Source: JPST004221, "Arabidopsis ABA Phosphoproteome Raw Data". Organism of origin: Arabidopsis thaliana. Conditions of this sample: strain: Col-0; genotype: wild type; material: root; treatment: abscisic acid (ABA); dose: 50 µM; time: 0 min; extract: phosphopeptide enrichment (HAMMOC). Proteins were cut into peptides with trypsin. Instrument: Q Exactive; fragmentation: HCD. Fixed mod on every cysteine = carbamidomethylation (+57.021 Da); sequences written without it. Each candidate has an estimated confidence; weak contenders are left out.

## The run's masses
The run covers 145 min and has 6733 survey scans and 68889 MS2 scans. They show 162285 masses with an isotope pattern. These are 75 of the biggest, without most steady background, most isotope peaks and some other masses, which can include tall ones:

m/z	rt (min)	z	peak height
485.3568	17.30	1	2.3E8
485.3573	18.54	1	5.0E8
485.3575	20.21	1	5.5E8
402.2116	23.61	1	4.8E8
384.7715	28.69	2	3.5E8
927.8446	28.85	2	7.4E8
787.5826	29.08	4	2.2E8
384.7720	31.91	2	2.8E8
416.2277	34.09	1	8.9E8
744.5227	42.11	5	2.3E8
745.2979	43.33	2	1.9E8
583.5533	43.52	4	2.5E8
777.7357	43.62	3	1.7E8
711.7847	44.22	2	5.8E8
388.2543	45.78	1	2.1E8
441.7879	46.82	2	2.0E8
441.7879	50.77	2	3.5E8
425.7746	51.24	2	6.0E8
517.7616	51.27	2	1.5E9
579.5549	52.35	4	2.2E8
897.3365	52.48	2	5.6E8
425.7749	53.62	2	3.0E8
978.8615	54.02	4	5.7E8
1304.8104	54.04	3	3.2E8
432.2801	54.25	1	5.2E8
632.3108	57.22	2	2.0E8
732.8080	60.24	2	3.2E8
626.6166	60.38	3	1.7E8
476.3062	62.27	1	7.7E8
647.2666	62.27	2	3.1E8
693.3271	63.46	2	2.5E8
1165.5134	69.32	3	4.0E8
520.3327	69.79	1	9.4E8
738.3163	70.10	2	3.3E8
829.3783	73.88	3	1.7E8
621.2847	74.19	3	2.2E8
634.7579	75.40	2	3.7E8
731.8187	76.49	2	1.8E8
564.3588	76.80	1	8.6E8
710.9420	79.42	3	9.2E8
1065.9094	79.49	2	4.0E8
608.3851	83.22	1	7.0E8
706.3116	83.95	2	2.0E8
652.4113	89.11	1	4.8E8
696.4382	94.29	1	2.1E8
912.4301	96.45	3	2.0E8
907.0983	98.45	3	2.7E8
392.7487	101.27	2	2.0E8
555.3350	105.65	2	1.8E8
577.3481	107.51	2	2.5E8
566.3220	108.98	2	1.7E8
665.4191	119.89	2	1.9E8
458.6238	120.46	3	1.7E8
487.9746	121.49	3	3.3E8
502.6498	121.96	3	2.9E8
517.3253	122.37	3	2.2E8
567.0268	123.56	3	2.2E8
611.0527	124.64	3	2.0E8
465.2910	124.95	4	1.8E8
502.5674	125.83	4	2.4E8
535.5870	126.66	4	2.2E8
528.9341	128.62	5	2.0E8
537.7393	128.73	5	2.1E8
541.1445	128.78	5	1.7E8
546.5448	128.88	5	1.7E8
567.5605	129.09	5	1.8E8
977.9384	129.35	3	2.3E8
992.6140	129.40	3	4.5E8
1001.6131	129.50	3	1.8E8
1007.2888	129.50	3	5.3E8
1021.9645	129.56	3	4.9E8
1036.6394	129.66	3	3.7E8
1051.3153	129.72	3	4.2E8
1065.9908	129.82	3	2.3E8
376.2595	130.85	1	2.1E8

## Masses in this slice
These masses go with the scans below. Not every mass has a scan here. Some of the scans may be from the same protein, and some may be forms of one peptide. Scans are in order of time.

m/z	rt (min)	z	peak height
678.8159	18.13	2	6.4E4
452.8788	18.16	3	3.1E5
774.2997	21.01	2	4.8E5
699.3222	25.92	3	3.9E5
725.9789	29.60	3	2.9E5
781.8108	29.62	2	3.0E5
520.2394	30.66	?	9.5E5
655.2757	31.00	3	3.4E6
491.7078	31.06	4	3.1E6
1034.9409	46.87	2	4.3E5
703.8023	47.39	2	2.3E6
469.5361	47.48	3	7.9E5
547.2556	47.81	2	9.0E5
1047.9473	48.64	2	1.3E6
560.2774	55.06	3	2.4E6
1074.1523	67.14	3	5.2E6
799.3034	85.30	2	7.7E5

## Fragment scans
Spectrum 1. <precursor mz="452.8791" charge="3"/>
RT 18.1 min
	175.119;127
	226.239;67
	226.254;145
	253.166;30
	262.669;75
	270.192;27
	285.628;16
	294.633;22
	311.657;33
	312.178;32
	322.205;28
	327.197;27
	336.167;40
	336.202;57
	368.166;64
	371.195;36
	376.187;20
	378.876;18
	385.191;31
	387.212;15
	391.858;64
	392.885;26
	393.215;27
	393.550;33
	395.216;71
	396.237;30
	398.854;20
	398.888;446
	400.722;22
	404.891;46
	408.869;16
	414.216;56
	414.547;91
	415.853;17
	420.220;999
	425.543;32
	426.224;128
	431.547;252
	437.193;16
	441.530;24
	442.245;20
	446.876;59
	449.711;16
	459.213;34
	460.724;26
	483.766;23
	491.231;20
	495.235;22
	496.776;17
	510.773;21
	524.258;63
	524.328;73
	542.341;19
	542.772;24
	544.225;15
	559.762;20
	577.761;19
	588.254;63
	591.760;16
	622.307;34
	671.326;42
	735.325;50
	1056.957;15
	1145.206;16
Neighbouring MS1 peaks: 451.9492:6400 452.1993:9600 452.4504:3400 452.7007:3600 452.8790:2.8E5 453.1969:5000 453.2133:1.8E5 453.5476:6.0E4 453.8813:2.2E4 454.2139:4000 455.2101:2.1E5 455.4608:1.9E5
Peak annotations:
| m/z | ion |
|---|---|
| 175.119 | y1 |
| 253.166 | b2-NH3 |
| 262.669 | b5-H3PO4++ |
| 270.192 | b2 |
| 285.628 | y4-H2O++ |
| 294.633 | y4++ |
| 311.657 | b5++ |
| 312.178 | y2 |
| 336.167 | y5-CH4SO++ |
| 336.202 | b6-H3PO4++ |
| 368.166 | y5++ |
| 376.187 | b6-H2O++ |
| 385.191 | b6++ |
| 395.216 | y3-CH4SO |
| 396.237 | b4-H3PO4 |
| 400.722 | b7-H3PO4++ |
| 420.220 | precursor-H3PO4+++ |
| 431.547 | precursor-CH4SO+++ |
| 437.193 | b3 |
| 446.876 | precursor-H2O+++ |
| 449.711 | b7++ |
| 459.213 | y3 |
| 460.724 | y7++ |
| 495.235 | y8-H3PO4++ |
| 524.258 | y4-CH4SO |
| 524.328 | b5-H3PO4 |
| 542.772 | b9-H3PO4++ |
| 544.225 | y8++ |
| 588.254 | y4 |
| 591.760 | b9++ |
| 622.307 | b5 |
| 671.326 | y5-CH4SO |
| 735.325 | y5 |
Sequence: IRS[+79.9663]GKFEM[+15.9949]HR [99%]
Protein: Protein ENHANCED DISEASE RESISTANCE 4 (EDR4, Q9FHK4)

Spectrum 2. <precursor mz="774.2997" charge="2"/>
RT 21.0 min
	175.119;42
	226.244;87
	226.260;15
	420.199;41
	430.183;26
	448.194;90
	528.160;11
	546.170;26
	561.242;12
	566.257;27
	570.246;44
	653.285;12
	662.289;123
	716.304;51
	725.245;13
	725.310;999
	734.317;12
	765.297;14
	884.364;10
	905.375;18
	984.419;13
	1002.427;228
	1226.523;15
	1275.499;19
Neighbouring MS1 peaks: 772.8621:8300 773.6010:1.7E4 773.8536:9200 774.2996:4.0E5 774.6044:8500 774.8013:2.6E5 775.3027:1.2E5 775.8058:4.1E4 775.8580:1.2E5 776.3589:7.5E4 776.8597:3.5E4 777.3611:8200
Peak annotations:
| m/z | ion |
|---|---|
| 175.119 | y1 |
| 448.194 | b5-H3PO4 |
| 528.160 | b5-H2O |
| 546.170 | b5 |
| 561.242 | y9-H2O++ |
| 566.257 | y4 |
| 570.246 | y9++ |
| 653.285 | y11-H2O++ |
| 662.289 | y11++ |
| 725.310 | precursor-H3PO4++ |
| 765.297 | precursor-H2O++ |
| 884.364 | b9-H3PO4 |
| 905.375 | y7 |
| 984.419 | y8-H2O |
| 1002.427 | y8 |
| 1226.523 | y10 |
| 1275.499 | b12-H3PO4 |
Sequence: GS[+79.9663]PSHPSHDEFDR [98%]
Protein: Protein ENHANCED DISEASE RESISTANCE 4 (EDR4, Q9FHK4)

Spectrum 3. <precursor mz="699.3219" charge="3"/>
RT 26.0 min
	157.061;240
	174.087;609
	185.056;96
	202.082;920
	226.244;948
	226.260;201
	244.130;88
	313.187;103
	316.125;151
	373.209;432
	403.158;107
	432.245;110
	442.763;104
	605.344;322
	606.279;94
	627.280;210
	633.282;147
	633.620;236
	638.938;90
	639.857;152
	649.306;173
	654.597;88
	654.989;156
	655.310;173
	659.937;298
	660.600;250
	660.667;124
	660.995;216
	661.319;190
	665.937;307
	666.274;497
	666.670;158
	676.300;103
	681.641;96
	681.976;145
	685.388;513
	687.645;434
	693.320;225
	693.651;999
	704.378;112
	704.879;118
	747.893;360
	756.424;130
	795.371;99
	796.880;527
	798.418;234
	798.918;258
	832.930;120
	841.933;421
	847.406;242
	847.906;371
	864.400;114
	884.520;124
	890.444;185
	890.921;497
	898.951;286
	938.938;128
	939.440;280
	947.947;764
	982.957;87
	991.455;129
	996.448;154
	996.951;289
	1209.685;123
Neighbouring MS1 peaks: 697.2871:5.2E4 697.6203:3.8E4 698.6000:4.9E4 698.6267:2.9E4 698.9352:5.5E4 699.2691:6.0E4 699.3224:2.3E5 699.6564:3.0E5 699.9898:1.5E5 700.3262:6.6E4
Peak annotations:
| m/z | ion |
|---|---|
| 174.087 | a2 |
| 185.056 | b2-NH3 |
| 202.082 | b2 |
| 244.130 | int DK |
| 313.187 | int PSK |
| 316.125 | b3 |
| 373.209 | y3 |
| 403.158 | b4 |
| 442.763 | y8++ |
| 605.344 | y11++ |
| 639.857 | y12-H3PO4++ |
| 666.670 | precursor-H3PO4+++ |
| 685.388 | y6 |
| 693.320 | precursor-H2O+++ |
| 693.651 | precursor-NH3+++ |
| 704.378 | y13-H3PO4++ |
| 704.879 | y13-H3PO4++ isotope |
| 747.893 | y14-H3PO4++ |
| 756.424 | y7 |
| 796.880 | y14++ |
| 798.418 | y15-H3PO4++ |
| 798.918 | y15-H3PO4++ isotope |
| 841.933 | y16-H3PO4++ |
| 847.406 | y15++ |
| 847.906 | y15++ isotope |
| 884.520 | y8 |
| 890.921 | y16++ |
| 898.951 | y17-H3PO4++ |
| 938.938 | y17-H2O++ |
| 939.440 | y17-H2O++ isotope |
| 947.947 | y17++ |
| 991.455 | y18++ |
| 1209.685 | y11 |
Sequence: NSNSTSES[+79.9663]PIDKAPSKPEK [99%]
Protein: Protein ENHANCED DISEASE RESISTANCE 4 (EDR4, Q9FHK4)

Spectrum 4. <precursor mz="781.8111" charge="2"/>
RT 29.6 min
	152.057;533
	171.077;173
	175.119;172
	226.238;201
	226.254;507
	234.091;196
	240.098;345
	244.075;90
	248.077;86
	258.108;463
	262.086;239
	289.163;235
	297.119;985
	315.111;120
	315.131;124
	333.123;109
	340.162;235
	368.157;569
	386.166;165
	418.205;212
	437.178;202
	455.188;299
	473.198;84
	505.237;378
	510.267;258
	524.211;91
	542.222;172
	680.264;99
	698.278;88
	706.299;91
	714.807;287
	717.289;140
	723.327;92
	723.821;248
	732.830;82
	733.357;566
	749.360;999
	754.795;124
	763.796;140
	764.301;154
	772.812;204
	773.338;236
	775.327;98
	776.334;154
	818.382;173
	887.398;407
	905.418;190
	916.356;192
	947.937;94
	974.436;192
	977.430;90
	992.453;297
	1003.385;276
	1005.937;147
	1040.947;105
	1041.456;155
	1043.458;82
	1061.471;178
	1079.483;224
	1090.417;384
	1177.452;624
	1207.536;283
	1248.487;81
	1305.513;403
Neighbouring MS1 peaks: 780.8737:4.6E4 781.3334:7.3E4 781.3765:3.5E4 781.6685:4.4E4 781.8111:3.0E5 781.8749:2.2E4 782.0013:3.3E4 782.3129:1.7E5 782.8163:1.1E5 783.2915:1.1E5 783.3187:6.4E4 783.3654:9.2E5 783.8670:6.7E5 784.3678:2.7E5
Peak annotations:
| m/z | ion |
|---|---|
| 175.119 | y1 |
| 240.098 | b2-H2O |
| 258.108 | b2 |
| 289.163 | y2 |
| 297.119 | b3-H2O |
| 315.131 | b3 |
| 368.157 | b4-H2O |
| 386.166 | b4 |
| 418.205 | y3 |
| 455.188 | b5-H2O |
| 473.198 | b5 |
| 505.237 | y4 |
| 542.222 | b6-H2O |
| 717.289 | y13++ |
| 732.830 | precursor-H3PO4++ |
| 749.360 | y6 |
| 772.812 | precursor-H2O++ |
| 818.382 | y7-H3PO4 |
| 905.418 | y8-H3PO4 |
| 916.356 | y7 |
| 992.453 | y9-H3PO4 |
| 1003.385 | y8 |
| 1079.483 | y10-H3PO4 |
| 1090.417 | y9 |
| 1177.452 | y10 |
| 1207.536 | y12-H3PO4 |
| 1248.487 | y11 |
| 1305.513 | y12 |
Sequence: EQGASSSS[+79.9663]PFSENR [99%]
Protein: Protein ENHANCED DISEASE RESISTANCE 4 (EDR4, Q9FHK4)

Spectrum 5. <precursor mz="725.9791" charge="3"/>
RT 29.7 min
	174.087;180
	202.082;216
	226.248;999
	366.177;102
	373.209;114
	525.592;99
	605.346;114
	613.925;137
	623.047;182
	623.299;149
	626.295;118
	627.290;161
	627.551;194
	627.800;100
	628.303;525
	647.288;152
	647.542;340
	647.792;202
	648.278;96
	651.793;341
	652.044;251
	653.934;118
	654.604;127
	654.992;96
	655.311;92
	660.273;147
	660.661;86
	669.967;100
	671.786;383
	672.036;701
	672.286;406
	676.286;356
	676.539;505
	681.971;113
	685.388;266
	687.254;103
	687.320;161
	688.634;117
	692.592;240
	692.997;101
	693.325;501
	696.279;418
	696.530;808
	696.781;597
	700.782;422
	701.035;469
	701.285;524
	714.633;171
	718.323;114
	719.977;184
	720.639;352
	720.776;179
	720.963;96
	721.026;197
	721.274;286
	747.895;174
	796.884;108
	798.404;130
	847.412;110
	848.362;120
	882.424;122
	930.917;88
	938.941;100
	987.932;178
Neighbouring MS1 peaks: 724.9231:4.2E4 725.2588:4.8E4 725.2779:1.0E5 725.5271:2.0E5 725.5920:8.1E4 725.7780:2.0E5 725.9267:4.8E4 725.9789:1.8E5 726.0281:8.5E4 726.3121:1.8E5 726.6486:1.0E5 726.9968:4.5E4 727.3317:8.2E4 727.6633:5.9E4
Against scan 3, this peptide measures about 79.97 Da heavier. Shared peaks include that scan's b2, y3, y6, y11++, y14++ and y15++. Moved by the same mass, divided by the ion's charge: scan 3's y16++ to 930.917, y17++ to 987.932.
Peak annotations:
| m/z | ion |
|---|---|
| 174.087 | a2 |
| 202.082 | b2 |
| 373.209 | y3 |
| 605.346 | y11++ |
| 685.388 | y6 |
| 693.325 | precursor-H3PO4+++ |
| 719.977 | precursor-H2O+++ |
| 747.895 | y14-H3PO4++ |
| 796.884 | y14++ |
| 847.412 | y15++ |
| 930.917 | y16++ |
| 938.941 | y17-H3PO4++ |
| 987.932 | y17++ |
Sequence: NSNS[+79.9663]TSES[+79.9663]PIDKAPSKPEK [55%] or NSNS[+79.9663]TS[+79.9663]ESPIDKAPSKPEK [20%] or NSNST[+79.9663]SES[+79.9663]PIDKAPSKPEK [10%]
The site of the modification is ambiguous.
Protein: Protein ENHANCED DISEASE RESISTANCE 4 (EDR4, Q9FHK4)

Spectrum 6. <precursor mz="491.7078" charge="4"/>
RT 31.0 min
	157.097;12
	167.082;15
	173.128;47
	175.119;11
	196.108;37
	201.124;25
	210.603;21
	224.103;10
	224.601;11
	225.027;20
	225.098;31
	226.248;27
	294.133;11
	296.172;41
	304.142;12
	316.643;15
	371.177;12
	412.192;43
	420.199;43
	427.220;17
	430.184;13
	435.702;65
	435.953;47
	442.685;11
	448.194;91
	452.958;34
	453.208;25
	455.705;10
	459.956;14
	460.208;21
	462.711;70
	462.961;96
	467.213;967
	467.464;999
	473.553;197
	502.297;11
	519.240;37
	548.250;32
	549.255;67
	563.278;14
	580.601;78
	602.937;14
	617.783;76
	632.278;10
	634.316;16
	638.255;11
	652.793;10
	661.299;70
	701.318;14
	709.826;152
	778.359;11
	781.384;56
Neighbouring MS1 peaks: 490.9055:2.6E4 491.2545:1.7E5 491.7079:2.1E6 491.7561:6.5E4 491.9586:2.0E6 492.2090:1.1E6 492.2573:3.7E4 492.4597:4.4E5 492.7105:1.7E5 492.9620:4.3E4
Peak annotations:
| m/z | ion |
|---|---|
| 175.119 | y1 |
| 224.103 | b3-H3PO4 |
| 224.601 | b5-H3PO4++ |
| 225.027 | b2 |
| 225.098 | int SH |
| 296.172 | y4++ |
| 316.643 | b7-H3PO4++ |
| 412.192 | y9+++ |
| 427.220 | y6++ |
| 435.702 | y14++++ |
| 435.953 | y14++++ isotope |
| 442.685 | b9-H3PO4++ |
| 448.194 | b5-H3PO4 |
| 467.213 | precursor-H3PO4++++ |
| 467.464 | precursor-H3PO4++++ isotope |
| 473.553 | y11+++ |
| 519.240 | y12+++ |
| 548.250 | y13+++ |
| 549.255 | y8++ |
| 580.601 | y14+++ |
| 617.783 | y9++ |
| 632.278 | b7-H3PO4 |
| 638.255 | b12-H3PO4++ |
| 652.793 | y10-NH3++ |
| 661.299 | y10++ |
| 701.318 | y11-NH3++ |
| 709.826 | y11++ |
| 778.359 | y12++ |
Sequence: GS[+79.9663]PSHPSHDEFDRYPR [95%] or GSPS[+79.9663]HPSHDEFDRYPR [5%]
The site of the modification is ambiguous.
Protein: Protein ENHANCED DISEASE RESISTANCE 4 (EDR4, Q9FHK4)

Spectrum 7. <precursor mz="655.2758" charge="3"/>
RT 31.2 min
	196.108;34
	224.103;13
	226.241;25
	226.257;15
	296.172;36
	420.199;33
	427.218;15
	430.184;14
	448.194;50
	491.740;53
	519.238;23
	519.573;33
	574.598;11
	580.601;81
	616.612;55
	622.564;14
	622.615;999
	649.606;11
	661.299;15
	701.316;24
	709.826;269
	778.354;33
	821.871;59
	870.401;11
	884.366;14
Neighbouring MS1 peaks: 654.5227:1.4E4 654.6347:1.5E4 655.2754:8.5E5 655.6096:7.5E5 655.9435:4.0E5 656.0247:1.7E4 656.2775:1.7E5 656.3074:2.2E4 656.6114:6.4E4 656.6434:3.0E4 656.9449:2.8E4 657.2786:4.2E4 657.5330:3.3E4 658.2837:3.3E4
Same neutral mass as scan 6, in a different charge state and at about the same time. The peaks in common include that scan's y4++, y6++, y10++, y11++, y12++ and y14+++.
Peak annotations:
| m/z | ion |
|---|---|
| 224.103 | b3-H3PO4 |
| 296.172 | y4++ |
| 427.218 | y6++ |
| 448.194 | b5-H3PO4 |
| 491.740 | y7++ |
| 580.601 | y14+++ |
| 622.615 | precursor-H3PO4+++ |
| 661.299 | y10++ |
| 701.316 | y11-NH3++ |
| 709.826 | y11++ |
| 778.354 | y12++ |
| 821.871 | y13++ |
| 870.401 | y14++ |
| 884.366 | b9-H3PO4 |
Sequence: GS[+79.9663]PSHPSHDEFDRYPR [98%]
Protein: Protein ENHANCED DISEASE RESISTANCE 4 (EDR4, Q9FHK4)

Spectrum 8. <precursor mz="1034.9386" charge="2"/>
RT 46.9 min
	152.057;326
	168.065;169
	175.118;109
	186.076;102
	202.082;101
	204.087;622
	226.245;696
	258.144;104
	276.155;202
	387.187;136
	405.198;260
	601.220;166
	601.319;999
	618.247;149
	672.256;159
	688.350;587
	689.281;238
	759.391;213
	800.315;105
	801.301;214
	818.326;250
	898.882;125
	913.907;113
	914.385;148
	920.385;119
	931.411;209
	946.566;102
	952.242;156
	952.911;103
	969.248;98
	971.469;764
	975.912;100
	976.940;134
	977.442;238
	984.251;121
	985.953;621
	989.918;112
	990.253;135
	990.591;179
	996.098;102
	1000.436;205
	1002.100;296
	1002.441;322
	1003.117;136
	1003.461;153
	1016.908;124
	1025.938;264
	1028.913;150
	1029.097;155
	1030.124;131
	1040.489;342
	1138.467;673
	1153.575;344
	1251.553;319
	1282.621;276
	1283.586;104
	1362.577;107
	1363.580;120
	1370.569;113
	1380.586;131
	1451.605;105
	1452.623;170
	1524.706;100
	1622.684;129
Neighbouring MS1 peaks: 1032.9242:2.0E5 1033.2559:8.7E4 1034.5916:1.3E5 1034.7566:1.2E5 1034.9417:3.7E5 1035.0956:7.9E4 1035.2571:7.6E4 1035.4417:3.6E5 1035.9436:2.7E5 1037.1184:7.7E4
Peak annotations:
| m/z | ion |
|---|---|
| 202.082 | int SN |
| 258.144 | y2-H2O |
| 276.155 | y2 |
| 387.187 | y3-H2O |
| 405.198 | y3 |
| 601.220 | b7-NH3 |
| 601.319 | y5 |
| 618.247 | b7 |
| 672.256 | b8-NH3 |
| 688.350 | y6 |
| 689.281 | b8 |
| 759.391 | y7 |
| 800.315 | b9-H2O |
| 801.301 | b9-NH3 |
| 818.326 | b9 |
| 898.882 | y17++ |
| 914.385 | b10-NH3 |
| 931.411 | b10 |
| 971.469 | y9 |
| 985.953 | precursor-H3PO4++ |
| 1000.436 | b11-H3PO4 |
| 1025.938 | precursor-H2O++ |
| 1040.489 | y10-H3PO4 |
| 1138.467 | y10 |
| 1153.575 | y11-H3PO4 |
| 1251.553 | y11 |
| 1282.621 | y12-H3PO4 |
| 1362.577 | y12-H2O |
| 1363.580 | y12-H2O isotope |
| 1370.569 | b15-H3PO4 |
| 1380.586 | y12 |
| 1524.706 | y15-H3PO4 |
| 1622.684 | y15 |
Sequence: ASNSSGNAEIS[+79.9663]PDASPVEEK [99%]
Protein: Protein ENHANCED DISEASE RESISTANCE 4 (EDR4, Q9FHK4)

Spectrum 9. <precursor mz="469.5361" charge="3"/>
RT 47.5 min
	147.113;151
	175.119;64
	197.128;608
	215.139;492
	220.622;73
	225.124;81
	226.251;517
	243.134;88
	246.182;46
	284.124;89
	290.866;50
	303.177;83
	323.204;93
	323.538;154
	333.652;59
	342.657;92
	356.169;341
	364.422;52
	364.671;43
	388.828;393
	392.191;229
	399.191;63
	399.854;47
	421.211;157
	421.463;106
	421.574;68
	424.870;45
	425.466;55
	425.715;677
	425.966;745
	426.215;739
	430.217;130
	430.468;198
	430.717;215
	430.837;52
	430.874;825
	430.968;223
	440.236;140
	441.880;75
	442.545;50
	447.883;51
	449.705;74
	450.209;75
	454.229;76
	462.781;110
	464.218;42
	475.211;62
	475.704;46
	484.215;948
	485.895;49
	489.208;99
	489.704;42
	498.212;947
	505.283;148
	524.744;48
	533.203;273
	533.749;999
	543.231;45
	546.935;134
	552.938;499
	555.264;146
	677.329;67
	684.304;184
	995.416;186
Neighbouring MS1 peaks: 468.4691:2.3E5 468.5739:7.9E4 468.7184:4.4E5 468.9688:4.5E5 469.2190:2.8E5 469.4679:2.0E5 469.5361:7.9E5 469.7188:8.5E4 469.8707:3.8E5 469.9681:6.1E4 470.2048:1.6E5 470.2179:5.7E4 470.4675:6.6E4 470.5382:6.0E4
Peak annotations:
| m/z | ion |
|---|---|
| 175.119 | y1 |
| 215.139 | a2 |
| 220.622 | y3++ |
| 225.124 | b2-H2O |
| 243.134 | b2 |
| 303.177 | y2 |
| 333.652 | y5-H2O++ |
| 342.657 | y5++ |
| 388.828 | y9+++ |
| 392.191 | y6++ |
| 440.236 | y3 |
| 449.705 | y7++ |
| 450.209 | y7++ isotope |
| 484.215 | y8-H3PO4++ |
| 533.203 | y8++ |
| 533.749 | y9-H3PO4++ |
| 555.264 | y4 |
| 684.304 | y5 |
Sequence: EIVS[+79.9663]DVEDHQR [99%]
Protein: Protein ENHANCED DISEASE RESISTANCE 4 (EDR4, Q9FHK4)

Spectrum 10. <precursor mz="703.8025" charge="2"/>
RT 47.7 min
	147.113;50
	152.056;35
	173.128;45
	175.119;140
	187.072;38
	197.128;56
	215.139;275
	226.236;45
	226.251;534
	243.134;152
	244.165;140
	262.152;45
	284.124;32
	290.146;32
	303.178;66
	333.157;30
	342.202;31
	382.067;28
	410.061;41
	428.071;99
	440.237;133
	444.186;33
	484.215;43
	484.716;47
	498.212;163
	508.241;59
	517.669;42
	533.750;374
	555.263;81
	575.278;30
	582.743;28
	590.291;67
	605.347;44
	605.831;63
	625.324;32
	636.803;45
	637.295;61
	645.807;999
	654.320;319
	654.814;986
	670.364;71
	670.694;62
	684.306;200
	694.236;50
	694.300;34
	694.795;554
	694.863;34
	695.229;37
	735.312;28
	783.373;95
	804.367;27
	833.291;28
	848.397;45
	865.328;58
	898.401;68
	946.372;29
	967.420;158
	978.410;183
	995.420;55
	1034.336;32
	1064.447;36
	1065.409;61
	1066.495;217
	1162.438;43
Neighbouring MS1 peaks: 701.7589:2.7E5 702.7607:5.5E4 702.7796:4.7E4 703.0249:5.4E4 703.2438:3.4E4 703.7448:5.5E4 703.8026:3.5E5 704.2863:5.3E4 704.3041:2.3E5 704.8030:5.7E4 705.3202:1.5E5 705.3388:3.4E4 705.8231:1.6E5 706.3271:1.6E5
The same neutral mass as scan 9, at another charge and at about the same time. Recurring here: that scan's b2, y1, y2, y3, y4 and y5.
Peak annotations:
| m/z | ion |
|---|---|
| 175.119 | y1 |
| 215.139 | a2 |
| 243.134 | b2 |
| 303.178 | y2 |
| 342.202 | b3 |
| 440.237 | y3 |
| 484.215 | y8-H3PO4++ |
| 484.716 | y8-H3PO4++ isotope |
| 533.750 | y9-H3PO4++ |
| 555.263 | y4 |
| 582.743 | y9++ |
| 590.291 | y10-H3PO4++ |
| 625.324 | b6-H3PO4 |
| 654.814 | precursor-H3PO4++ |
| 684.306 | y5 |
| 694.795 | precursor-H2O++ |
| 783.373 | y6 |
| 898.401 | y7 |
| 967.420 | y8-H3PO4 |
| 1065.409 | y8 |
| 1066.495 | y9-H3PO4 |
Sequence: EIVS[+79.9663]DVEDHQR [99%]
Protein: Protein ENHANCED DISEASE RESISTANCE 4 (EDR4, Q9FHK4)

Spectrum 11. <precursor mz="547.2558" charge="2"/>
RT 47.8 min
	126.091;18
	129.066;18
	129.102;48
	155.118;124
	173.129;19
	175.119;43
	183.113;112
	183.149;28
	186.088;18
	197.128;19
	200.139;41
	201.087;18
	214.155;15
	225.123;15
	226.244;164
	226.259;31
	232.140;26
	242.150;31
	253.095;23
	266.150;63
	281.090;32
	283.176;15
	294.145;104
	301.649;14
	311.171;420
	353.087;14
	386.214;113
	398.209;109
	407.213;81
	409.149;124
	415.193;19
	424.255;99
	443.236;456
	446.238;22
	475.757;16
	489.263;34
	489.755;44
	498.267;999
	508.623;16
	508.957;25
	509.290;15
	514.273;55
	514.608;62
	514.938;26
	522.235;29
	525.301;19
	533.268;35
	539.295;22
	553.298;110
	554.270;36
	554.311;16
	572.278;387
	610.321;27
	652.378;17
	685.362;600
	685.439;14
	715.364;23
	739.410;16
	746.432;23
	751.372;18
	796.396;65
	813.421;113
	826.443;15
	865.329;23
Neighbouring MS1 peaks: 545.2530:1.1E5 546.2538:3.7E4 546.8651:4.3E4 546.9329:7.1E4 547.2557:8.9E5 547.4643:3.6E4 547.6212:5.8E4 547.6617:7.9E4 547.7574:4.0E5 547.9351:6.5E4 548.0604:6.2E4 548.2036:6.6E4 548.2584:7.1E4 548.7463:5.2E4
Peak annotations:
| m/z | ion |
|---|---|
| 175.119 | y1 |
| 183.113 | b2-H3PO4 |
| 214.155 | int LQ-CO |
| 232.140 | y2 |
| 242.150 | int LQ |
| 253.095 | a2 |
| 281.090 | b2 |
| 311.171 | b3-H3PO4 |
| 386.214 | y4 |
| 398.209 | y8-H2O++ |
| 407.213 | y8++ |
| 409.149 | b3 |
| 424.255 | b4-H3PO4 |
| 443.236 | y5 |
| 498.267 | precursor-H3PO4++ |
| 522.235 | b4 |
| 553.298 | b5-H3PO4 |
| 554.270 | y6-H2O |
| 572.278 | y6 |
| 610.321 | b6-H3PO4 |
| 685.362 | y7 |
| 796.396 | y8-NH3 |
| 813.421 | y8 |
Sequence: S[+79.9663]LQLEGPGGR [99%]
Protein: Protein ENHANCED DISEASE RESISTANCE 4 (EDR4, Q9FHK4)

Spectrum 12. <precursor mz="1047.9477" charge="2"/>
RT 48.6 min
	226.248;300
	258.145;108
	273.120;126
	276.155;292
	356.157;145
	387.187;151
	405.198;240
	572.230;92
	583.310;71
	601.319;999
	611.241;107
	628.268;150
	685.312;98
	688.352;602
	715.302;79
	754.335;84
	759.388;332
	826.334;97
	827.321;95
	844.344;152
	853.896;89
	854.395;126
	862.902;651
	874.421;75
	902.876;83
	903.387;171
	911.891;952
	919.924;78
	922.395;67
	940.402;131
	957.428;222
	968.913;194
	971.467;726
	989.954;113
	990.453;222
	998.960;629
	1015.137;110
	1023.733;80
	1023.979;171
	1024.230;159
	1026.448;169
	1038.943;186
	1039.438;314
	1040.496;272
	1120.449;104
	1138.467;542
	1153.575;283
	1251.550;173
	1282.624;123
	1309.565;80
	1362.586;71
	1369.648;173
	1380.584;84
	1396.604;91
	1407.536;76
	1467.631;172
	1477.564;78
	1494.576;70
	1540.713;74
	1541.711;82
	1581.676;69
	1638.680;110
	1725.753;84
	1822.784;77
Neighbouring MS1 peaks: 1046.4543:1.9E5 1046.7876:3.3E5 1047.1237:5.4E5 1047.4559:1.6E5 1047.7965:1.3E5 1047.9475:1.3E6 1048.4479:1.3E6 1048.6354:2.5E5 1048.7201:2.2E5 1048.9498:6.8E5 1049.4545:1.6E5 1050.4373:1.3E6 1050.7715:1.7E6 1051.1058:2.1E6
Peak annotations:
| m/z | ion |
|---|---|
| 258.145 | y2-H2O |
| 273.120 | b3 |
| 276.155 | y2 |
| 356.157 | int NPSG |
| 387.187 | y3-H2O |
| 405.198 | y3 |
| 572.230 | int PSGNSE |
| 583.310 | y5-H2O |
| 601.319 | y5 |
| 611.241 | b7-NH3 |
| 628.268 | b7 |
| 688.352 | y6 |
| 715.302 | b8 |
| 759.388 | y7 |
| 826.334 | b9-H2O |
| 827.321 | b9-NH3 |
| 844.344 | b9 |
| 862.902 | y17-H3PO4++ |
| 874.421 | y8 |
| 911.891 | y17++ |
| 919.924 | y18-H3PO4++ |
| 940.402 | b10-NH3 |
| 957.428 | b10 |
| 968.913 | y18++ |
| 971.467 | y9 |
| 998.960 | precursor-H3PO4++ |
| 1026.448 | b11-H3PO4 |
| 1038.943 | precursor-H2O++ |
| 1039.438 | precursor-NH3++ |
| 1040.496 | y10-H3PO4 |
| 1120.449 | y10-H2O |
| 1138.467 | y10 |
| 1153.575 | y11-H3PO4 |
| 1251.550 | y11 |
| 1282.624 | y12-H3PO4 |
| 1309.565 | b14-H3PO4 |
| 1362.586 | y12-H2O |
| 1369.648 | y13-H3PO4 |
| 1380.584 | y12 |
| 1396.604 | b15-H3PO4 |
| 1407.536 | b14 |
| 1467.631 | y13 |
| 1494.576 | b15 |
| 1540.713 | y15-H3PO4 |
| 1541.711 | y15-H3PO4 isotope |
| 1581.676 | y14 |
| 1638.680 | y15 |
| 1822.784 | y17 |
Sequence: ASNPSGNSEIS[+79.9663]PDASPVEEK [99%]
Protein: Protein ENHANCED DISEASE RESISTANCE 4 (EDR4, Q9FHK4)

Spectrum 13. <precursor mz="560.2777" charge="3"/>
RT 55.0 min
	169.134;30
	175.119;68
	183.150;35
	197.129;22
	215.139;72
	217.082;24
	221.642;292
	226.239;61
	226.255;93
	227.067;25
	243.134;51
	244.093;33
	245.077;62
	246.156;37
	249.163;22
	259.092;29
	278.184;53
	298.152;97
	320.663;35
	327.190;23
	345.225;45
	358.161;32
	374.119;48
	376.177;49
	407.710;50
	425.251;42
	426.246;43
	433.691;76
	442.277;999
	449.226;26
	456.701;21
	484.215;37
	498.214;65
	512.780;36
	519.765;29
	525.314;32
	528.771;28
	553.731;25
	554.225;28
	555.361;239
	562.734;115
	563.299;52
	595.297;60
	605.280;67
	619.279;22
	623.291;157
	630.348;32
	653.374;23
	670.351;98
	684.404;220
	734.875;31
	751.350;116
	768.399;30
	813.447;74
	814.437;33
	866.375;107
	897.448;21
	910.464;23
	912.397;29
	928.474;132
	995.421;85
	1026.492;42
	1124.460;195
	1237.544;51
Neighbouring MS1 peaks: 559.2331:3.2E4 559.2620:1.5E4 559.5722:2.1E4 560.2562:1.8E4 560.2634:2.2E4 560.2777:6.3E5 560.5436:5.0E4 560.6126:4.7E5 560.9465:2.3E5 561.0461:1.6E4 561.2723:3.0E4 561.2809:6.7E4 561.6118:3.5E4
Peak annotations:
| m/z | ion |
|---|---|
| 169.134 | int PV-CO |
| 175.119 | y1 |
| 197.129 | int PV |
| 215.139 | int EL-CO |
| 217.082 | int DE-CO |
| 221.642 | y4++ |
| 227.067 | int DE-H2O |
| 243.134 | int EL |
| 244.093 | int QD |
| 245.077 | int DE |
| 246.156 | y2 |
| 259.092 | int EE |
| 278.184 | y5++ |
| 327.190 | b6-H3PO4++ |
| 345.225 | y3 |
| 374.119 | int DEE |
| 376.177 | b6++ |
| 425.251 | y4-NH3 |
| 426.246 | b4-H3PO4 |
| 433.691 | b7++ |
| 442.277 | y4 |
| 449.226 | b8-H3PO4++ |
| 498.214 | b8++ |
| 519.765 | y9-H2O++ |
| 525.314 | b5-H3PO4 |
| 528.771 | y9++ |
| 553.731 | b9-H2O++ |
| 554.225 | b9-NH3++ |
| 555.361 | y5 |
| 562.734 | b9++ |
| 595.297 | a5 |
| 605.280 | b5-H2O |
| 619.279 | b10++ |
| 623.291 | b5 |
| 653.374 | b6-H3PO4 |
| 684.404 | y6 |
| 751.350 | b6 |
| 768.399 | b7-H3PO4 |
| 813.447 | y7 |
| 866.375 | b7 |
| 897.448 | b8-H3PO4 |
| 910.464 | y8-H2O |
| 928.474 | y8 |
| 995.421 | b8 |
| 1026.492 | b9-H3PO4 |
| 1124.460 | b9 |
| 1237.544 | b10 |
Sequence: LRS[+79.9663]SVQDEELPVAR [75%] or LRSS[+79.9663]VQDEELPVAR [25%]
The site of the modification is ambiguous.
Protein: Protein ENHANCED DISEASE RESISTANCE 4 (EDR4, Q9FHK4)

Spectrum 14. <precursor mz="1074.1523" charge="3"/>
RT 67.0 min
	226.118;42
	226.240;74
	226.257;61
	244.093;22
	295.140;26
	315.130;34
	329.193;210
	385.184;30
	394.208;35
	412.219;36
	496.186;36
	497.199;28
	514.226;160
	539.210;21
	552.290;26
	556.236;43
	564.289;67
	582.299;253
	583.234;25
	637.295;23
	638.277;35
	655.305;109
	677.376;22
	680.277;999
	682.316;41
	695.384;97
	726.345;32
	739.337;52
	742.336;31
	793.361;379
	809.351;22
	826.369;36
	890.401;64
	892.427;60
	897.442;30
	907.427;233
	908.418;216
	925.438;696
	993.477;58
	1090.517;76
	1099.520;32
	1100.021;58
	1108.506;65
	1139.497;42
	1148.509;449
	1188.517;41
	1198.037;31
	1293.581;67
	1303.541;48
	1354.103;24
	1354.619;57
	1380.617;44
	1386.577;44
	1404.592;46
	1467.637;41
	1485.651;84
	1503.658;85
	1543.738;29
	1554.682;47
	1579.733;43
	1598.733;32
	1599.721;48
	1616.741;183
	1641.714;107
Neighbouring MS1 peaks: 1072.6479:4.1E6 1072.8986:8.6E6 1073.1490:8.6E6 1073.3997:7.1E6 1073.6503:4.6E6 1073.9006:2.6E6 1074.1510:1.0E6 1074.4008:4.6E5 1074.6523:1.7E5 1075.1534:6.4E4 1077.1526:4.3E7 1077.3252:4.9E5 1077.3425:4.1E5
Peak annotations:
| m/z | ion |
|---|---|
| 226.118 | int PQ |
| 244.093 | int NE |
| 315.130 | int ANE |
| 329.193 | y3 |
| 385.184 | b4 |
| 412.219 | int PQSV |
| 496.186 | y4 |
| 497.199 | b5-NH3 |
| 514.226 | b5 |
| 556.236 | int PETNN |
| 582.299 | y6-H3PO4 |
| 655.305 | int PETNNV |
| 680.277 | y6 |
| 695.384 | y7-H3PO4 |
| 739.337 | b7 |
| 793.361 | y7 |
| 826.369 | b8 |
| 892.427 | y8 |
| 897.442 | a9 |
| 907.427 | b9-H2O |
| 908.418 | b9-NH3 |
| 925.438 | b9 |
| 993.477 | y9 |
| 1099.520 | y22-H3PO4++ |
| 1100.021 | y22-H3PO4++ isotope |
| 1108.506 | y10 |
| 1139.497 | y22-H2O++ |
| 1148.509 | y22++ |
| 1198.037 | y23++ |
| 1293.581 | y12 |
| 1354.103 | y26++ |
| 1380.617 | y13 |
| 1467.637 | y14 |
| 1543.738 | y16-H3PO4 |
| 1554.682 | y15 |
| 1579.733 | b15 |
| 1641.714 | y16 |
Sequence: AQANEPQSVPETNNVSSSSGQDTVLPSS[+79.9663]PGR [95%] or AQANEPQSVPETNNVSSSSGQDTVLPS[+79.9663]SPGR [5%]
The site of the modification is ambiguous.
Protein: Protein ENHANCED DISEASE RESISTANCE 4 (EDR4, Q9FHK4)

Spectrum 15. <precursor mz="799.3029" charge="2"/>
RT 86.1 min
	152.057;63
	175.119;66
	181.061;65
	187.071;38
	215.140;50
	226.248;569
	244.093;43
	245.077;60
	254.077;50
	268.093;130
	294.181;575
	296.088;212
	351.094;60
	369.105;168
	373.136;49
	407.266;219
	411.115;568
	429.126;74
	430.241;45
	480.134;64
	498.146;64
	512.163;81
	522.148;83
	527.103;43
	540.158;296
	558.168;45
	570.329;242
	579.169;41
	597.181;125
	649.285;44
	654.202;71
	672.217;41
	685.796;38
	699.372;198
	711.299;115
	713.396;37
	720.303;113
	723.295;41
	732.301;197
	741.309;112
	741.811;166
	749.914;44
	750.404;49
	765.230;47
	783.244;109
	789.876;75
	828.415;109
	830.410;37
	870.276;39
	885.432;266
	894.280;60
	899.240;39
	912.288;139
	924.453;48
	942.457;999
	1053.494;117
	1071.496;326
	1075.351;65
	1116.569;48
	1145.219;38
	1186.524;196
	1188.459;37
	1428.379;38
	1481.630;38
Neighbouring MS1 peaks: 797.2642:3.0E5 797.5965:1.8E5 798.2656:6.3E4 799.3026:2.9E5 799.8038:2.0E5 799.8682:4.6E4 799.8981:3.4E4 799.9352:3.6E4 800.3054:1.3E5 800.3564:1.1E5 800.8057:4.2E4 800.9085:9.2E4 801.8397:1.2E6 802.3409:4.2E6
Peak annotations:
| m/z | ion |
|---|---|
| 187.071 | int EG |
| 244.093 | int EGG |
| 245.077 | int DE |
| 294.181 | y2 |
| 373.136 | int EGGE |
| 407.266 | y3 |
| 429.126 | b4-H3PO4 |
| 527.103 | b4 |
| 558.168 | b5-H3PO4 |
| 570.329 | y4 |
| 672.217 | b7-H3PO4 |
| 685.796 | y12-H3PO4++ |
| 699.372 | y5 |
| 828.415 | y6 |
| 885.432 | y7 |
| 924.453 | y8-H2O |
| 942.457 | y8 |
| 1053.494 | y9-H2O |
| 1071.496 | y9 |
| 1186.524 | y10 |
Sequence: [+42.0106]-SS[+79.9663]DDEGGEEYLFK [75%] or [+42.0106]-S[+79.9663]SDDEGGEEYLFK [25%]
The site of the modification is ambiguous.
Protein: Ras-related protein RABA5d (RABA5D, Q9SIP0)

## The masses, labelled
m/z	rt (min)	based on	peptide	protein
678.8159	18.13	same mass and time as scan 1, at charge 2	IRS[+79.9663]GKFEM[+15.9949]HR	EDR4
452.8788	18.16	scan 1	IRS[+79.9663]GKFEM[+15.9949]HR	EDR4
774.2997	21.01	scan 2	GS[+79.9663]PSHPSHDEFDR	EDR4
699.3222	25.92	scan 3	NSNSTSES[+79.9663]PIDKAPSKPEK	EDR4
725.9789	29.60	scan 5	NSNS[+79.9663]TSES[+79.9663]PIDKAPSKPEK (site uncertain)	EDR4
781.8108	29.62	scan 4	EQGASSSS[+79.9663]PFSENR	EDR4
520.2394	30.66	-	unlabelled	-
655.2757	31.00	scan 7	GS[+79.9663]PSHPSHDEFDRYPR	EDR4
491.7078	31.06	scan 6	GS[+79.9663]PSHPSHDEFDRYPR (site uncertain)	EDR4
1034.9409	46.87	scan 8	ASNSSGNAEIS[+79.9663]PDASPVEEK	EDR4
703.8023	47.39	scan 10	EIVS[+79.9663]DVEDHQR	EDR4
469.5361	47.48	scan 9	EIVS[+79.9663]DVEDHQR	EDR4
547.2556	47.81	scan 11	S[+79.9663]LQLEGPGGR	EDR4
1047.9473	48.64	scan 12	ASNPSGNSEIS[+79.9663]PDASPVEEK	EDR4
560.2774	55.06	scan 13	LRS[+79.9663]SVQDEELPVAR (site uncertain)	EDR4
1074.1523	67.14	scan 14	AQANEPQSVPETNNVSSSSGQDTVLPSS[+79.9663]PGR (site uncertain)	EDR4
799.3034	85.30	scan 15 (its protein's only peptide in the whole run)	[+42.0106]-SS[+79.9663]DDEGGEEYLFK (site uncertain)	RABA5D (rests on one peptide)

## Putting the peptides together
- Scans 1, 2, 3, 4, 5, 6, 7, 8, 9, 10, 11, 12, 13 and 14: 11 peptides of Protein ENHANCED DISEASE RESISTANCE 4 (EDR4, Q9FHK4). These scans cover residues 60-90, 177-196, 218-237, 279-288, 294-307, 322-331, 359-374, 454-464 and 557-589 of its 615 residues.